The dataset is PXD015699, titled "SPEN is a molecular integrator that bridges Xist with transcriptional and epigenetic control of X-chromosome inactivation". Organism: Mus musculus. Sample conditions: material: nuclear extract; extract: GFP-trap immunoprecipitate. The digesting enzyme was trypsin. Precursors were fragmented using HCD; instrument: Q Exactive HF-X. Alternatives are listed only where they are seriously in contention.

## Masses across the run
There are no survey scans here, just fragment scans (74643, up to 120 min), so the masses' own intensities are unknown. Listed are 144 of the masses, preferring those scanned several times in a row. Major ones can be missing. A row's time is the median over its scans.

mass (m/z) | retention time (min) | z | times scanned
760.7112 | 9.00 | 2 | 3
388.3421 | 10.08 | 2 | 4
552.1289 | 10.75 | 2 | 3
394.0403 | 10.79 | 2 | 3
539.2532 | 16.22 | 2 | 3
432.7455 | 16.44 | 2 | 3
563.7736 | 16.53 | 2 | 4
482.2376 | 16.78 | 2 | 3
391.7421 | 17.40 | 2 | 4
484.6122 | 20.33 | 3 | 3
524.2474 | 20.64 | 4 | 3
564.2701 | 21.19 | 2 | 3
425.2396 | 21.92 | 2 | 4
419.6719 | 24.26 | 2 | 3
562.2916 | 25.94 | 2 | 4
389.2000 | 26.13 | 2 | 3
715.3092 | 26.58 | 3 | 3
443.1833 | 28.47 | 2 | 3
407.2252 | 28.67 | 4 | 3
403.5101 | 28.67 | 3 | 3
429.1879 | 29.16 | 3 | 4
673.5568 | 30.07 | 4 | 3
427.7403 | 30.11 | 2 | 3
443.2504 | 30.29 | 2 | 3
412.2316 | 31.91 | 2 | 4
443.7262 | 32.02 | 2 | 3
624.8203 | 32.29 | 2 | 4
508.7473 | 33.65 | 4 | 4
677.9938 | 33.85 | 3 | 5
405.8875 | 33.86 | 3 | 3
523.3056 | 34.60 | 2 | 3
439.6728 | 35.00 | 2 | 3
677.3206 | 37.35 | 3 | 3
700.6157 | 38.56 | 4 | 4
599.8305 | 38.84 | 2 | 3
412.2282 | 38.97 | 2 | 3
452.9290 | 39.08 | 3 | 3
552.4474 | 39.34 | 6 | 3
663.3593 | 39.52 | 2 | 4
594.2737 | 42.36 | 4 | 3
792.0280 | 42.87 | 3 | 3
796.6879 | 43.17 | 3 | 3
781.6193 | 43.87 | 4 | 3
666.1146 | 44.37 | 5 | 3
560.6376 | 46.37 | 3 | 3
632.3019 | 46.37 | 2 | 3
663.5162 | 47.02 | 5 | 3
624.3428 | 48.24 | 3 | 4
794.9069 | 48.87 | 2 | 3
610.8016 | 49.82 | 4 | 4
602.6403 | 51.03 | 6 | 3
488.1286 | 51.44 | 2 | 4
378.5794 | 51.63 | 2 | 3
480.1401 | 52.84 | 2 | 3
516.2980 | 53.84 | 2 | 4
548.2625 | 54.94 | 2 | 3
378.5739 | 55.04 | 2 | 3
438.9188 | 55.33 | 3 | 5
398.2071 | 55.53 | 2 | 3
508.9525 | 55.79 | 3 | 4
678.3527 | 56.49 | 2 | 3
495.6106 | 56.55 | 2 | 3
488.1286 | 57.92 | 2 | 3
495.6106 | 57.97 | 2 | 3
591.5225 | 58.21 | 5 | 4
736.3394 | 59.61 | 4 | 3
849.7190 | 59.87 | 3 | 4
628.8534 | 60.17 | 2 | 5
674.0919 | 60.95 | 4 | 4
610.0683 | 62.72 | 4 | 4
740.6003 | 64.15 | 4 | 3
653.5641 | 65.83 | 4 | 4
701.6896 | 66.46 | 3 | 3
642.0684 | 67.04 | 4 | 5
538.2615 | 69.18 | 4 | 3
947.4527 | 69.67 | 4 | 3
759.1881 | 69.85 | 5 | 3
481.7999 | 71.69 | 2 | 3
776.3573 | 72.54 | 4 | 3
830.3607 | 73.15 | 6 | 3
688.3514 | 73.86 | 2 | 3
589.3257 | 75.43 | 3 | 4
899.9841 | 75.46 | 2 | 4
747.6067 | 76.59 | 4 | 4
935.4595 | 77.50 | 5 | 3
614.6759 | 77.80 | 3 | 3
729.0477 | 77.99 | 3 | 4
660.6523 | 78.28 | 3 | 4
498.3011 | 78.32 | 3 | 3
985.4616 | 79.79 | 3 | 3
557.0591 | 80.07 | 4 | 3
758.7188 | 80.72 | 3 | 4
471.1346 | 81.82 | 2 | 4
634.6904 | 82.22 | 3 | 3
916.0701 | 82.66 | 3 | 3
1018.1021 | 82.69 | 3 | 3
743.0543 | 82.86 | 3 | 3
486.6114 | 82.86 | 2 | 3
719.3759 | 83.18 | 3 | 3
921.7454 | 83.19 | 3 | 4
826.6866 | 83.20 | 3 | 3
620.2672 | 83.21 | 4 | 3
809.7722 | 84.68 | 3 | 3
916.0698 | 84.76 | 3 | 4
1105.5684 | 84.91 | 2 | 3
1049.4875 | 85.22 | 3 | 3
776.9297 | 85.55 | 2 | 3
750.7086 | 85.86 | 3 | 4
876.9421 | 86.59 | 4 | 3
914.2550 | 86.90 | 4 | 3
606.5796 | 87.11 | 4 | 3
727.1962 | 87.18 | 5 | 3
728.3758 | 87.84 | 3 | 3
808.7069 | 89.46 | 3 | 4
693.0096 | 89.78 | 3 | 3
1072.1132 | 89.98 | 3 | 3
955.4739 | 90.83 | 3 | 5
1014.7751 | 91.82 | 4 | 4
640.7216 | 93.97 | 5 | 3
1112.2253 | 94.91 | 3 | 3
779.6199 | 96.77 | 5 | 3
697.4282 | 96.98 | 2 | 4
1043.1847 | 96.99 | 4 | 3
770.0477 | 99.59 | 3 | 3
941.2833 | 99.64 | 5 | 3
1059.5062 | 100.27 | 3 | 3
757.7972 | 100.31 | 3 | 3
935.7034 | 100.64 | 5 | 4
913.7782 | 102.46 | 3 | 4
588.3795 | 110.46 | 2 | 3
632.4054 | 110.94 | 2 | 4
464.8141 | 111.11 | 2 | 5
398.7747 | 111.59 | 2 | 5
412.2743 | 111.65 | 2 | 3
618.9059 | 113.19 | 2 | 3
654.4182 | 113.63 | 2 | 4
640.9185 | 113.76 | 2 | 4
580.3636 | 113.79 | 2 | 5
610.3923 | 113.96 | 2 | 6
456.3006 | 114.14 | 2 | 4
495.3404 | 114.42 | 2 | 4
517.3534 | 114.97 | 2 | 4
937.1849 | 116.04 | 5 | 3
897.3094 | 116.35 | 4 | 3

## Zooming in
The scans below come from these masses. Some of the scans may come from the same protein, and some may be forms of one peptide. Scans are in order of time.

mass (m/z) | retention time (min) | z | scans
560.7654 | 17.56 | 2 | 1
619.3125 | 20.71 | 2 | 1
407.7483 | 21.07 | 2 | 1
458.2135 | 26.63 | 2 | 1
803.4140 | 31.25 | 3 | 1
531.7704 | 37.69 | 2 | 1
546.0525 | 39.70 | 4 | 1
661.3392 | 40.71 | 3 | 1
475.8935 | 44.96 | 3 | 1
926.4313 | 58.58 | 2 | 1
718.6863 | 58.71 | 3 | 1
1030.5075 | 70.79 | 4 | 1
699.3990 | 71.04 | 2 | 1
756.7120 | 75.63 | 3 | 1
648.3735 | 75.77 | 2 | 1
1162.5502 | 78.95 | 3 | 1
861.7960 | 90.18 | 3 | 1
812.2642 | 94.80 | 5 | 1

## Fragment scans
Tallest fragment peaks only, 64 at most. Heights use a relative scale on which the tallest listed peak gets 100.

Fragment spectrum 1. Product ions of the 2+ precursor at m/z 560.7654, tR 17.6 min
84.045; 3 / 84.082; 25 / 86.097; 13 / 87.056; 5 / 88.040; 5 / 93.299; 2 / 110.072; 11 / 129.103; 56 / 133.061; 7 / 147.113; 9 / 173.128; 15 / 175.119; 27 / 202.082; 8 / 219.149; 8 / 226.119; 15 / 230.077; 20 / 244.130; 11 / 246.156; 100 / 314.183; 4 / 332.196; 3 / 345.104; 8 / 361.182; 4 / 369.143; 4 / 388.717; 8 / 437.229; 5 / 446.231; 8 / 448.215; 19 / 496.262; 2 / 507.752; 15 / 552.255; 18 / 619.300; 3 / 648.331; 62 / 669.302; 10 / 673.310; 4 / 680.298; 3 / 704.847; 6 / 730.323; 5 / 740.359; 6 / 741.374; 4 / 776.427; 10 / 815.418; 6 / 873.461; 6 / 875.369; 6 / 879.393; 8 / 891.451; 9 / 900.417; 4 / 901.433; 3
Sequence: NDDKSISDAR
Reliability: almost certain
Assignments:
175.119	y1 +R
246.156	y2 +A
361.182	y3 +D
448.215	y4 +S
648.331	y6 +SI
776.427	y7 +K
388.717	y7++
891.451	y8 +D
446.231	y8++
230.077	b2 +ND
345.104	b3 +D
673.310	b6 +KSI
875.369	b8 +SD
437.229	y8-H2O++
87.056	a1
202.082	a2
552.255	precursor-NH3++
244.130	internal DK
84.082	imm K-NH3
86.097	imm L/I
88.040	imm D

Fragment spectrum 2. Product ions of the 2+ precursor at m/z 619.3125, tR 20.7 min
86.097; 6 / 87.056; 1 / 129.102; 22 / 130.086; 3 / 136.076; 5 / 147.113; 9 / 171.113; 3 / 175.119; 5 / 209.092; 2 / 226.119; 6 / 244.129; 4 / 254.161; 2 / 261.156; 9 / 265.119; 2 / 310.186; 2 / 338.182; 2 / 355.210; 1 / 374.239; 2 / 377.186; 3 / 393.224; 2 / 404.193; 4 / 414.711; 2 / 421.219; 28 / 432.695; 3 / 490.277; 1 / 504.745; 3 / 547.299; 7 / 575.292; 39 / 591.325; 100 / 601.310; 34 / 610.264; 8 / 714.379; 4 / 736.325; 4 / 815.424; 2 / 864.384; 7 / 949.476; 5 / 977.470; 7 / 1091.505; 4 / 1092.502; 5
Sequence: YGRETEQLNK
Reliability: almost certain
Assignments:
147.113	y1 +K
261.156	y2 +N
374.239	y3 +L
736.325	b6
864.384	b7 +Q
432.695	b7++
977.470	b8 +L
1091.505	b9 +N
129.102	y1-H2O
130.086	y1-NH3
244.129	y2-NH3
714.379	y6-H2O
949.476	a8
86.097	imm L/I
87.056	imm N
136.076	imm Y
1092.502	b9 13C

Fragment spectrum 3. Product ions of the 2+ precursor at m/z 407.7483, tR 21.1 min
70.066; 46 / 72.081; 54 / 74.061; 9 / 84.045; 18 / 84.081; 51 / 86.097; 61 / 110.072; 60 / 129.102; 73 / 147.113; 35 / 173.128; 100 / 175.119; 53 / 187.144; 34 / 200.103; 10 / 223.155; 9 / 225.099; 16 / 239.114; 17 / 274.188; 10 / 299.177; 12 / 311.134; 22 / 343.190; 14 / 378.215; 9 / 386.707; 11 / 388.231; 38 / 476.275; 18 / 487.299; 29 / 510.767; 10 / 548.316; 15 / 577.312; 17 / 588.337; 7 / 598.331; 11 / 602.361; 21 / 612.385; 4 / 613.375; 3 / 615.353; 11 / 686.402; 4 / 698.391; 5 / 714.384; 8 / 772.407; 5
Sequence: KAINNVR
Reliability: almost certain
Assignments:
175.119	y1 +R
274.188	y2 +V
388.231	y3 +N
615.353	y5 +IN
598.331	y5-NH3
72.081	imm V
84.081	imm K-NH3
86.097	imm L/I

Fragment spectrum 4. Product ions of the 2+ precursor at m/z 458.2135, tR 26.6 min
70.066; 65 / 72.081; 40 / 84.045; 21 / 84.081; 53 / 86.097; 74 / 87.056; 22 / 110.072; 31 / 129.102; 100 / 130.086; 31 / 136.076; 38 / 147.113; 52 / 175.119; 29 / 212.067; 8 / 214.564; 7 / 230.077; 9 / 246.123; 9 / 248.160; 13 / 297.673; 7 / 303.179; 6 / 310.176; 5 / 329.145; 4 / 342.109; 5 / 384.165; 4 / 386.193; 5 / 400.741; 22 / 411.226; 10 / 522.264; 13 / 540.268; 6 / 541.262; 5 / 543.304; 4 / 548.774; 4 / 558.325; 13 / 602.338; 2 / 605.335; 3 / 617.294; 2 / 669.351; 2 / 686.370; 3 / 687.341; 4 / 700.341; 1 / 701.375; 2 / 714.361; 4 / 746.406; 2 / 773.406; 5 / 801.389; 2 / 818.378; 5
Sequence: NNFEYTK
Reliability: almost certain
Assignments:
147.113	y1 +K
248.160	y2 +T
411.226	y3 +Y
540.268	y4 +E
687.341	y5 +F
801.389	y6 +N
129.102	y1-H2O
130.086	y1-NH3
522.264	y4-H2O
212.067	b2-NH3
87.056	a1
84.045	imm E-H2O
84.081	imm K-NH3
136.076	imm Y

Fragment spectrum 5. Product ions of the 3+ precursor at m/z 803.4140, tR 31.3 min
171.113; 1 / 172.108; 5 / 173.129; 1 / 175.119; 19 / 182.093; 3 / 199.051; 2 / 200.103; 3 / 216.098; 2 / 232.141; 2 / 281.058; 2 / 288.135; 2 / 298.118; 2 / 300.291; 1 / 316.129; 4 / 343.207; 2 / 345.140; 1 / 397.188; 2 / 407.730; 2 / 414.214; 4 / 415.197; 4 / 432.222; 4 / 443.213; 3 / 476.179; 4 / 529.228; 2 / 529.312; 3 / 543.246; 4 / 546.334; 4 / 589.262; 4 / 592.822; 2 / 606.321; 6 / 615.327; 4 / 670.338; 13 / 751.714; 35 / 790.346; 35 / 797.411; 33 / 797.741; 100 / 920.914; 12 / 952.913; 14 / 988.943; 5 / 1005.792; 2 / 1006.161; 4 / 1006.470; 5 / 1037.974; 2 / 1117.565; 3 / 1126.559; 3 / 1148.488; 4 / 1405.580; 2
Sequence: RQEEGERPIELQEERPSAVR
Reliability: highly likely
Assignments:
175.119	y1 +R
529.312	y5
343.207	y6++ +R
407.730	y7++ +E
592.822	y10++ +LQE
1126.559	y19++
414.214	b3 +RQE
543.246	b4 +E
443.213	b7++ +GER
1117.565	b19++
397.188	b3-NH3
797.411	precursor-H2O+++
797.741	precursor-NH3+++
171.113	internal AV

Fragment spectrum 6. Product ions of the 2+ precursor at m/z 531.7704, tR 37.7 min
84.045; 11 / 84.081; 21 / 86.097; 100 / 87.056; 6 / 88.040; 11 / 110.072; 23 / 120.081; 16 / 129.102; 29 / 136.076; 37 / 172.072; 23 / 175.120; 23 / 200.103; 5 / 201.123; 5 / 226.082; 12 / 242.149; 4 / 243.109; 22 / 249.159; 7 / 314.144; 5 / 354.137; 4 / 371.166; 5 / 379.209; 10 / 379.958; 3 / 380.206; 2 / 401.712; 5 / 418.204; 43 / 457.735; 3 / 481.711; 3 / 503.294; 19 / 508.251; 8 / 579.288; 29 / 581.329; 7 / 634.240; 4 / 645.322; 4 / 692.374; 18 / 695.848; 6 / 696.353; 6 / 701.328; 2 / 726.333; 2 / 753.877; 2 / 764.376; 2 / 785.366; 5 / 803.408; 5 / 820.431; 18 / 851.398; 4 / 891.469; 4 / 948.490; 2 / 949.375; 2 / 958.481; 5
Sequence: NGAQIAEGFR
Reliability: almost certain
Assignments:
175.120	y1 +R
379.209	y3 +GF
508.251	y4 +E
579.288	y5 +A
692.374	y6 +I
820.431	y7 +Q
891.469	y8 +A
948.490	y9 +G
172.072	b2 +NG
243.109	b3 +A
371.166	b4 +Q
803.408	y7-NH3
401.712	y7-H2O++
226.082	b3-NH3
354.137	b4-NH3
87.056	a1
200.103	internal AQ
242.149	internal QI
84.045	imm E-H2O
86.097	imm L/I
120.081	imm F

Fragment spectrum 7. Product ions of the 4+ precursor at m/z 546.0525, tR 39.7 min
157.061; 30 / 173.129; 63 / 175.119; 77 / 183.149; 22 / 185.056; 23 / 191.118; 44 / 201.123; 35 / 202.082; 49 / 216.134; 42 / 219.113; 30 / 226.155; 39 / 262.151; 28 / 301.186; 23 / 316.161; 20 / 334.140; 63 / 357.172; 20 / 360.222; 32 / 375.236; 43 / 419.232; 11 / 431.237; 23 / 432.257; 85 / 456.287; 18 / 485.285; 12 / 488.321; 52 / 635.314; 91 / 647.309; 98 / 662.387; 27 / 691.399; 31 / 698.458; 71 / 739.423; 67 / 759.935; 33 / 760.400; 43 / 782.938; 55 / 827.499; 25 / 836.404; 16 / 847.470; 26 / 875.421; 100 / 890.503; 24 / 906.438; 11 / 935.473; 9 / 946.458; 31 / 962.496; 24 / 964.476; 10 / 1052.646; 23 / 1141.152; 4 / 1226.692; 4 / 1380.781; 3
Sequence: SNSISKSPGPSSPKEPLLLSR
Reliability: almost certain
Assignments:
175.119	y1 +R
262.151	y2 +S
375.236	y3 +L
488.321	y4 +L
698.458	y6 +PL
827.499	y7 +E
1052.646	y9 +PK
662.387	y12++ +PSS
1380.781	y13 +G
739.423	y14++ +P
782.938	y15++ +S
890.503	y17++ +SK
202.082	b2 +SN
185.056	b2-NH3

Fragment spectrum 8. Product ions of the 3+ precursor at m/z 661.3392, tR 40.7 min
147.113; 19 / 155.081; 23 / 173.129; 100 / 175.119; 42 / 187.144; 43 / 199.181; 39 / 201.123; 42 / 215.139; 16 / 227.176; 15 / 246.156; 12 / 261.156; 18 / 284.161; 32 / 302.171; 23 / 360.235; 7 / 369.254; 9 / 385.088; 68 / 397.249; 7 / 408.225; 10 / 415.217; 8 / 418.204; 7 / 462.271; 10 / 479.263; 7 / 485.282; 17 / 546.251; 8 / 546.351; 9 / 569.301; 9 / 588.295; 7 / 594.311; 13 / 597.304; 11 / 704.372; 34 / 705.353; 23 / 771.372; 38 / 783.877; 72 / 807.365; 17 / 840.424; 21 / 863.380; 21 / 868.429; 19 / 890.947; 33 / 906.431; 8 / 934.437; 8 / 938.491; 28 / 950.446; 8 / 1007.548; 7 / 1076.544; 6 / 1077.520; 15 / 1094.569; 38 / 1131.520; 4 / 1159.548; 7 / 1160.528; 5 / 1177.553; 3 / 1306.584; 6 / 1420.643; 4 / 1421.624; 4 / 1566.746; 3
Sequence: SLTISASGSTTRDPQAFNK at M+1
Reliability: almost certain
Assignments:
147.113	y1 +K
261.156	y2 +N
408.225	y3 +F
479.263	y4 +A
704.372	y6 +PQ
1076.544	y9 +TRD
1566.746	y15
783.877	y15++
840.424	y16++ +I
890.947	y17++ +T
201.123	b2 +SL
302.171	b3 +T
938.491	y18-H2O++
284.161	b3-H2O
397.249	b4-H2O
173.129	a2
187.144	internal LT-CO
215.139	internal LT

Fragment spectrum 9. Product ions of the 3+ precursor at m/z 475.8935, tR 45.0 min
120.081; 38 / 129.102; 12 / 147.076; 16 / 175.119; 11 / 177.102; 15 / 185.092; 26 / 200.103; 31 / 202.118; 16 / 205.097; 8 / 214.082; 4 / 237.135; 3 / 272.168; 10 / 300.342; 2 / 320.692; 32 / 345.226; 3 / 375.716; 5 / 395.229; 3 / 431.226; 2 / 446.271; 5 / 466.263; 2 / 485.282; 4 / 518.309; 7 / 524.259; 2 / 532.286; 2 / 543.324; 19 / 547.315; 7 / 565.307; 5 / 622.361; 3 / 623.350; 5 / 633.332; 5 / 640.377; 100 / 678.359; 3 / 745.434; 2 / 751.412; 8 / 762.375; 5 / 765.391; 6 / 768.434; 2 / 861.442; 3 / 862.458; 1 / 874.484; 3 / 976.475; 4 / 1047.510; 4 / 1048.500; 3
Sequence: SSGFADVETHFTK
Reliability: almost certain
Assignments:
395.229	y3 +FTK
532.286	y4 +H
633.332	y5 +T
762.375	y6 +E
861.442	y7 +V
431.226	y7++
976.475	y8 +D
1047.510	y9 +A
524.259	y9++
129.102	y1-H2O
214.082	b3-H2O
147.076	a2
120.081	imm F

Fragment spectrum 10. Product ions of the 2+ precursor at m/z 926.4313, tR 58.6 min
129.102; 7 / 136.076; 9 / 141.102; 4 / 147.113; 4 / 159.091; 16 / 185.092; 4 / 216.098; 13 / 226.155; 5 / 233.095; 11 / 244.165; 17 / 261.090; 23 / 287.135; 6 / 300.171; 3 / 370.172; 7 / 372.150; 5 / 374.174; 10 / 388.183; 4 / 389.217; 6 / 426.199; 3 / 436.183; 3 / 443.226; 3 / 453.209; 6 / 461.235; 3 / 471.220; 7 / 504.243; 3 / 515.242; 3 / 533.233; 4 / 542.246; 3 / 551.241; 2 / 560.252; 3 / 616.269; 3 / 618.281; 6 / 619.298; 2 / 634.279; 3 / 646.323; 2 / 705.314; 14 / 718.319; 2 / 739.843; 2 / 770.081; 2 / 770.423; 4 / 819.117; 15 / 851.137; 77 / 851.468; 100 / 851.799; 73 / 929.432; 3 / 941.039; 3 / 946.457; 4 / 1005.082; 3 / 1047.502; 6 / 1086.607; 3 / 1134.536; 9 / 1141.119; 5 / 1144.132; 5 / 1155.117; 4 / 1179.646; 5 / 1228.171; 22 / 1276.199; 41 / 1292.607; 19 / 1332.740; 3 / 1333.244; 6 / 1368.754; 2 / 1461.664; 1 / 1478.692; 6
Sequence: EMLWGTSTQLSNDGNAK
Reliability: almost certain
Assignments:
147.113	y1 +K
389.217	y4 +GNA
504.243	y5 +D
618.281	y6 +N
705.314	y7 +S
946.457	y9 +QL
1047.502	y10 +T
1134.536	y11 +S
1292.607	y13 +GT
1478.692	y14 +W
739.843	y14++
261.090	b2 +EM
374.174	b3 +L
560.252	b4 +W
718.319	b6 +GT
129.102	y1-H2O
929.432	y9-NH3
1461.664	y14-NH3
542.246	b4-H2O
233.095	a2
443.226	internal QLSN
159.091	imm W

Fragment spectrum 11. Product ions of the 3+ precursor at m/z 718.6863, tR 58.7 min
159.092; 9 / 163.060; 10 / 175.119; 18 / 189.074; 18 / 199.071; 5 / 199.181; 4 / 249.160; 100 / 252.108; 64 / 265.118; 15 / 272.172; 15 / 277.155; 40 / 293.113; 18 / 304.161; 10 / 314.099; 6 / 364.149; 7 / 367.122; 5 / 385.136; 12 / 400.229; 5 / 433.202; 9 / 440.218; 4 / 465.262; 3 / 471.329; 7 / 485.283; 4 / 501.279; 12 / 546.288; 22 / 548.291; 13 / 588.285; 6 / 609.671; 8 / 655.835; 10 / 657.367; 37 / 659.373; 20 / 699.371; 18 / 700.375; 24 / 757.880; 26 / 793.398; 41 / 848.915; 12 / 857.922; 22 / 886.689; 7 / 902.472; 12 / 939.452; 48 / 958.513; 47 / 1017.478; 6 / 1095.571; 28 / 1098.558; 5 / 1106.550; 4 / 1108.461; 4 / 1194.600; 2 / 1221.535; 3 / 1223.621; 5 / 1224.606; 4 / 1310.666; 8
Sequence: YLYEAGFSQHGMIGVTQPR
Reliability: almost certain
Assignments:
175.119	y1 +R
272.172	y2 +P
400.229	y3 +Q
501.279	y4 +T
657.367	y6 +GV
958.513	y9 +GMI
1095.571	y10 +H
548.291	y10++
1223.621	y11 +Q
1310.666	y12 +S
655.835	y12++
757.880	y14++ +GF
793.398	y15++ +A
857.922	y16++ +E
939.452	y17++ +Y
277.155	b2 +YL
440.218	b3 +Y
848.915	y16-H2O++
249.160	a2
265.118	internal YE-CO
293.113	internal YE
364.149	internal YEA

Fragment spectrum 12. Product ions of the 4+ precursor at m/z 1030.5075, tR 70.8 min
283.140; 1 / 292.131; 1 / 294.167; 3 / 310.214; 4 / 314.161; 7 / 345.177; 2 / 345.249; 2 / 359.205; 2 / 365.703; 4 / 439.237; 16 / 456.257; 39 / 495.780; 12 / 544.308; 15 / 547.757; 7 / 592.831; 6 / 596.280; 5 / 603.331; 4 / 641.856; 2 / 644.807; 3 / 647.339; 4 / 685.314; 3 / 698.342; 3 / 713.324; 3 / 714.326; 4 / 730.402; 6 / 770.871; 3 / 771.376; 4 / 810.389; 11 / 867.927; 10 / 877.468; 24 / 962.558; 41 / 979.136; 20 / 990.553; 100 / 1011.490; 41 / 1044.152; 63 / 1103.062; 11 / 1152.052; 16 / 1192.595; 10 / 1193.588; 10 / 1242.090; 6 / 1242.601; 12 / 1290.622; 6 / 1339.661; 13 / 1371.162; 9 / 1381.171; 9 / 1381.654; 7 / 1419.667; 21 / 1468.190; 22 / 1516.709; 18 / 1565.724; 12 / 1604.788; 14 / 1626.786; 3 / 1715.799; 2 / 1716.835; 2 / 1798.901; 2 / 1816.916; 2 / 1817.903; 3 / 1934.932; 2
Sequence: HRPEPLFIPPPPSSYTPNPTSYSGATLYQS(+79.97)QLRSPR
Reliability: less likely
Also possible: HRPEPLFIPPPPSSYTPNPTSYS(+79.97)GATLYQSQLRSPR - less likely; HRPEPLFIPPPPSSYTPNPTS(+79.97)YSGATLYQSQLRSPR - less likely; HRPEPLFIPPPPSSYTPNPTSYSGATLYQSQLRS(+79.97)PR - less likely
The doubt is over which residue is modified.
Assignments (top candidate):
359.205	y3 +SPR
1152.052	y20++
1419.667	y25++
1468.190	y26++ +P
979.136	y26+++
1516.709	y27++ +P
1011.490	y27+++
294.167	b2 +HR
730.402	b6
365.703	b6++
877.468	b7 +F
439.237	b7++
990.553	b8 +I
495.780	b8++
544.308	b9++ +P
592.831	b10++ +P
1816.916	b16
1626.786	y14-NH3
1103.062	y20-H3PO4++
1798.901	b16-H2O
962.558	a8
292.131	internal YQ

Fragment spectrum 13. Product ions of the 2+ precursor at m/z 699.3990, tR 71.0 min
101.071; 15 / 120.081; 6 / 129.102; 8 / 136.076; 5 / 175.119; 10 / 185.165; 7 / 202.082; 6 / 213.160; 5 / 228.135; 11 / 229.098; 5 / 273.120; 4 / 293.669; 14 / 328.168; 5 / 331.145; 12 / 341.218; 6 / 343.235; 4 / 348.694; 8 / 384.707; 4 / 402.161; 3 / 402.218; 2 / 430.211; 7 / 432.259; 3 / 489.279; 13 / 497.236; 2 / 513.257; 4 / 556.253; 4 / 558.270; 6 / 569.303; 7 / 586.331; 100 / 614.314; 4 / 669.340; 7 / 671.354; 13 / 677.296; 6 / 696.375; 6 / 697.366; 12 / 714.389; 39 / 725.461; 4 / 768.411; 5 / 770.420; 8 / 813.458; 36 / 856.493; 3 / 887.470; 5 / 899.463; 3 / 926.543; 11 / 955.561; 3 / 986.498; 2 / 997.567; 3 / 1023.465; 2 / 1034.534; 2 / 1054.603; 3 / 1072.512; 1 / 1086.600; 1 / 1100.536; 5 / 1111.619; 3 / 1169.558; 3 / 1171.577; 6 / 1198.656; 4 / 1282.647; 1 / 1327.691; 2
Sequence: LTPMVMPVSVPVK
Reliability: highly likely
Assignments:
343.235	y3 +PVK
856.493	y8
955.561	y9 +V
1086.600	y10 +M
129.102	y1-H2O

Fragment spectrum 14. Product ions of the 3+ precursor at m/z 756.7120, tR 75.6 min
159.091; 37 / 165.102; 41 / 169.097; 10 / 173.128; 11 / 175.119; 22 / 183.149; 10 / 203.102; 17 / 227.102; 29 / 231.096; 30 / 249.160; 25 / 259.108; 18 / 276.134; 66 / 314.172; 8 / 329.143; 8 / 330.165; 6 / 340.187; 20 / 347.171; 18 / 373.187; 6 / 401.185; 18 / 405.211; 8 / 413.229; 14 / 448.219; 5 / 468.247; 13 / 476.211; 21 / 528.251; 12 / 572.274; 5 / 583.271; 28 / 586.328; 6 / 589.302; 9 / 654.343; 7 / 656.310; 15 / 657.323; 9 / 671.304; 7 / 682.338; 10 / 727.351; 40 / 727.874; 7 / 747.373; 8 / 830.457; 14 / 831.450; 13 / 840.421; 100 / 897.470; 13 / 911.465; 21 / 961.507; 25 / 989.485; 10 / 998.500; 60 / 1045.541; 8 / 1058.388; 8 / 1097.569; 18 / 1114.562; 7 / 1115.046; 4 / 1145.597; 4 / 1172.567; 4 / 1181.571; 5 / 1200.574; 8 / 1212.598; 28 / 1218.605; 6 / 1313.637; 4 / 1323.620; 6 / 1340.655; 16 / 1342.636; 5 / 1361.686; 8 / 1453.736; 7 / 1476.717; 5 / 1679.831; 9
Sequence: FQAEIPELQDVSALAQDTHR
Reliability: almost certain
Assignments:
175.119	y1 +R
413.229	y3 +TH
528.251	y4 +D
656.310	y5 +Q
727.351	y6 +A
911.465	y8 +AL
998.500	y9 +S
1097.569	y10 +V
1212.598	y11 +D
1340.655	y12 +Q
1453.736	y13 +L
1679.831	y15 +PE
276.134	b2 +FQ
347.171	b3 +A
476.211	b4 +E
589.302	b5 +I
1323.620	y12-NH3
259.108	b2-NH3
572.274	b5-NH3
448.219	a4
227.102	internal PE
314.172	internal AEI
329.143	internal QAE
340.187	internal EIP
468.247	internal PELQ
583.271	internal PELQD
682.338	internal PELQDV

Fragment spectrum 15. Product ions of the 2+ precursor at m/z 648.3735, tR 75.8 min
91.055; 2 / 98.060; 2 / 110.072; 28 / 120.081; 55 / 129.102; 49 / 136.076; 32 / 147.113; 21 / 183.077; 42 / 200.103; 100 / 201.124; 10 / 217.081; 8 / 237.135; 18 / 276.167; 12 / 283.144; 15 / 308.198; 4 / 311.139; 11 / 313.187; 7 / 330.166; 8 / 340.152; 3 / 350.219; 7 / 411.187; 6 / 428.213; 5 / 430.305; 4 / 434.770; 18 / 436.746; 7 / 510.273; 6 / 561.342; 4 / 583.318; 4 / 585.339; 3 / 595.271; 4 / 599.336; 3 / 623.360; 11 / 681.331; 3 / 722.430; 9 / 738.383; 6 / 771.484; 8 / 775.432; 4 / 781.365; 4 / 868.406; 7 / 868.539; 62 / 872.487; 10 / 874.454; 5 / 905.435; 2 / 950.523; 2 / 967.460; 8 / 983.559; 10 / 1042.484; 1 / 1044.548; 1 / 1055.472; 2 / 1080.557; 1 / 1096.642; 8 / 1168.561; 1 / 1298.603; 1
Sequence: AQLDPPLMALVK
Reliability: almost certain
Assignments:
147.113	y1 +K
430.305	y4 +ALV
561.342	y5 +M
771.484	y7 +PL
868.539	y8 +P
434.770	y8++
983.559	y9 +D
1096.642	y10 +L
200.103	b2 +AQ
313.187	b3 +L
428.213	b4 +D
129.102	y1-H2O
183.077	b2-NH3
411.187	b4-NH3
308.198	internal PPL
510.273	internal PPLMA
623.360	internal PPLMAL

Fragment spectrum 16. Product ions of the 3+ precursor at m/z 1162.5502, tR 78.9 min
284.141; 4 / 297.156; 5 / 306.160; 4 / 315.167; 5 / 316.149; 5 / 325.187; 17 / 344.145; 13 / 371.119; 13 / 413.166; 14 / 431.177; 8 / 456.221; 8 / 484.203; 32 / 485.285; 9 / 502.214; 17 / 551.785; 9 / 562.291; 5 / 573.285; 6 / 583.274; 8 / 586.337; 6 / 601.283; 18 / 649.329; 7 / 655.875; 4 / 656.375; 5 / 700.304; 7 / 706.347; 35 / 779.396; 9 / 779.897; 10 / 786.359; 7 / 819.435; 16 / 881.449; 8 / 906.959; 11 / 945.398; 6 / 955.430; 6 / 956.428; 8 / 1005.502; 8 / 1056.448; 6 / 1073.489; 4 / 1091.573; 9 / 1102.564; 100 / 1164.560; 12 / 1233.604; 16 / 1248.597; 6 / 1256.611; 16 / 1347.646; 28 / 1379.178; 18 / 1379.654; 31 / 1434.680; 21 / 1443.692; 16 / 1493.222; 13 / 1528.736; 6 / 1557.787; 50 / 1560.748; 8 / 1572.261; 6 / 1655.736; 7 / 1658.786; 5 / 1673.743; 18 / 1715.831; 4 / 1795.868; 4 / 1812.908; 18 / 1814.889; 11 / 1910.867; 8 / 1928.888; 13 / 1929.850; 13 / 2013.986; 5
Sequence: DDLSAVQGSTPYTHSNPGTPINMPWLGSTQTGR
Reliability: almost certain
Assignments:
562.291	y5
649.329	y6 +S
706.347	y7 +G
819.435	y8 +L
1005.502	y9 +W
1102.564	y10 +P
551.785	y10++
1233.604	y11 +M
1347.646	y12 +N
1557.787	y14 +PI
779.396	y14++
1812.908	y17 +PGT
906.959	y17++
2013.986	y19 +SN
1256.611	y23++
344.145	b3 +DDL
431.177	b4 +S
502.214	b5 +A
601.283	b6 +V
786.359	b8 +QG
1673.743	b16
1443.692	y13-NH3
1795.868	y17-NH3
1434.680	y27-NH3++
413.166	b4-H2O
484.203	b5-H2O
583.274	b6-H2O
956.428	b10-H2O
1655.736	b16-H2O
1910.867	b19-H2O
316.149	a3
573.285	a6
284.141	internal PW
325.187	internal PIN
700.304	internal PYTHSN
779.897	y14++ 13C

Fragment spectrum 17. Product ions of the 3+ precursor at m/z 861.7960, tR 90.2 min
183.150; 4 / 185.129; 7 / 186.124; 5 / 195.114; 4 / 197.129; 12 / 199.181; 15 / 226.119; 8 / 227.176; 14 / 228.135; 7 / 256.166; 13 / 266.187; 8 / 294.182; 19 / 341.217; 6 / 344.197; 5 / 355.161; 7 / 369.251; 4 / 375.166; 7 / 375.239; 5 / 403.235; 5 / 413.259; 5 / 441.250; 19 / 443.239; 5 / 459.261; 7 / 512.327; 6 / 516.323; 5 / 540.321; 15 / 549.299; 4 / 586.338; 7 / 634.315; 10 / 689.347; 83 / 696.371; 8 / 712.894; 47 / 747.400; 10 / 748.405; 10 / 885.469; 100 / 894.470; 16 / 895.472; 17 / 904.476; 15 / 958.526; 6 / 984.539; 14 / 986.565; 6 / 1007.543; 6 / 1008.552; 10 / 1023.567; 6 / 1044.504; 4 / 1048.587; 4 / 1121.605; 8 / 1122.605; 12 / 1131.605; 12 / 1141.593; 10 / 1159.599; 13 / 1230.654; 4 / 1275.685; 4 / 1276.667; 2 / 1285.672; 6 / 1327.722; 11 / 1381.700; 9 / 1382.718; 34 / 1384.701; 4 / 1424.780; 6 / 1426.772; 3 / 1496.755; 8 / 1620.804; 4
Sequence: LAALFSTAEPSAPPVFVPVPQETSK
Reliability: almost certain
Assignments:
689.347	y6
885.469	y8 +PV
443.239	y8++
984.539	y9 +V
1131.605	y10 +F
1327.722	y12 +PV
1424.780	y13 +P
712.894	y13++
748.405	y14++ +A
185.129	b2 +LA
256.166	b3 +A
369.251	b4 +L
516.323	b5 +F
904.476	b9
1159.599	b12 +PSA
1141.593	b12-H2O
195.114	internal PP
197.129	internal PV
226.119	internal PQ
294.182	internal PPV
344.197	internal PVF
355.161	internal PQE
403.235	internal AALF
441.250	internal PPVF
540.321	internal PPVFV
Another precursor seems to contribute: ILNPYNLFLSGDSLR, charge 2, m/z 861.46; its peaks: b2 227.176, b3 341.217, y6 634.315, y7 747.400, y8 894.470

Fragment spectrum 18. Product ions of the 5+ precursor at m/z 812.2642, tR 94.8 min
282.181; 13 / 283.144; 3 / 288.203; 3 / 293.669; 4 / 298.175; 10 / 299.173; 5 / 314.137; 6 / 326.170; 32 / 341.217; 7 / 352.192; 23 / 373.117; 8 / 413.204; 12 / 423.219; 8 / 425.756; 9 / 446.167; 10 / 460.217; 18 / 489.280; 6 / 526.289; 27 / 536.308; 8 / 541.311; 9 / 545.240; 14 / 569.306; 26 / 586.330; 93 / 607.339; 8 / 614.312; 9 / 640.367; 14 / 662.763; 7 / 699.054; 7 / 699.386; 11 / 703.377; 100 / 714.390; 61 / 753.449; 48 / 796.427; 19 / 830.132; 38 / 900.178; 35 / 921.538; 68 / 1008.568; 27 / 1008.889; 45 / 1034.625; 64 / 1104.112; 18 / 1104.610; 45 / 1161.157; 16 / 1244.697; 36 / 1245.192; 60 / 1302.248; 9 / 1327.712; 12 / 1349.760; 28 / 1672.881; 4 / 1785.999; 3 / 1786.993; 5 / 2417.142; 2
Sequence: KVPTDVLPALPDIPLPAIHANYRPLPSLELIPSFQPK
Reliability: highly likely
Assignments:
703.377	y6
352.192	y6++
586.330	y10++
1104.112	y19++
1244.697	y22++ +PAI
830.132	y22+++
1349.760	y24++ +PL
900.178	y24+++
1008.568	y27+++ +PDI
640.367	b6
753.449	b7 +L
425.756	b8++ +P
921.538	b9 +A
1034.625	b10 +L
282.181	internal LPA
298.175	internal VPT
314.137	internal PTD
326.170	internal LPD
413.204	internal VPTD
460.217	internal PSFQ
526.289	internal PTDVL
536.308	internal PDIPL
1104.610	y19++ 13C
1245.192	y22++ 13C

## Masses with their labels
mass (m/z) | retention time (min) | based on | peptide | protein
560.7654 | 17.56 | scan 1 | NDDKSISDAR | Dhx40
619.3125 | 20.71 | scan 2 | YGRETEQLNK | Dock11
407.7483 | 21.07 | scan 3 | KAINNVR | Dmxl1
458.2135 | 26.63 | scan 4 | NNFEYTK | Dock11
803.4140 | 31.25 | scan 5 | RQEEGERPIELQEERPSAVR | Dhx40
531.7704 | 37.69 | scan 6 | NGAQIAEGFR | Rbm34
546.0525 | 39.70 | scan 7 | SNSISKSPGPSSPKEPLLLSR | Limk2
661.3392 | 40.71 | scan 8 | SLTISASGSTTRDPQAFNK at M+1 | Dmxl1
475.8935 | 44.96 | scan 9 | SSGFADVETHFTK | Zfp280b
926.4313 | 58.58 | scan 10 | EMLWGTSTQLSNDGNAK | Dock11
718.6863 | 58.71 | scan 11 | YLYEAGFSQHGMIGVTQPR | Dhx40
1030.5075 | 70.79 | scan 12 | HRPEPLFIPPPPSSYTPNPTSYSGATLYQS(+79.97)QLRSPR (only a guess) | Trerf1, if the peptide is right
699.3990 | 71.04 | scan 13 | LTPMVMPVSVPVK | Trerf1
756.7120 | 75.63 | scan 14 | FQAEIPELQDVSALAQDTHR | Trerf1
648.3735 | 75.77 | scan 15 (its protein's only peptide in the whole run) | AQLDPPLMALVK | Brca2 (rests on one peptide)
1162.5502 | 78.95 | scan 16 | DDLSAVQGSTPYTHSNPGTPINMPWLGSTQTGR | Dmxl1
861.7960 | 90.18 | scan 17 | LAALFSTAEPSAPPVFVPVPQETSK | Rbm34
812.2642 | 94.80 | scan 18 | KVPTDVLPALPDIPLPAIHANYRPLPSLELIPSFQPK | Eloa

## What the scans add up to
- Scans 1, 5 and 11: 3 peptides of Probable ATP-dependent RNA helicase DHX40 (Dhx40, Q6PE54). These scans cover residues 14-33, 89-107 and 748-757 of its 779 residues.
- Scans 2, 4 and 10: 3 peptides of Dedicator of cytokinesis protein 11 (Dock11, A2AF47). These scans cover residues 318-327, 426-442 and 1511-1517 of its 2073 residues.
- Scans 3, 8 and 16: 3 peptides of DmX-like protein 1 (Dmxl1, Q6PNC0). These scans cover residues 1371-1389, 2688-2720 and 2728-2734 of its 3013 residues.
- Scans 6 and 17: 2 peptides of RNA-binding protein 34 (Rbm34, Q8C5L7). These scans cover residues 54-78 and 267-276 of its 442 residues.
- Scans 13 and 14: 2 peptides of Transcriptional-regulating factor 1 (Trerf1, Q8BXJ2). These scans cover residues 585-597 and 793-812 of its 1205 residues. Scan 12 may belong here too.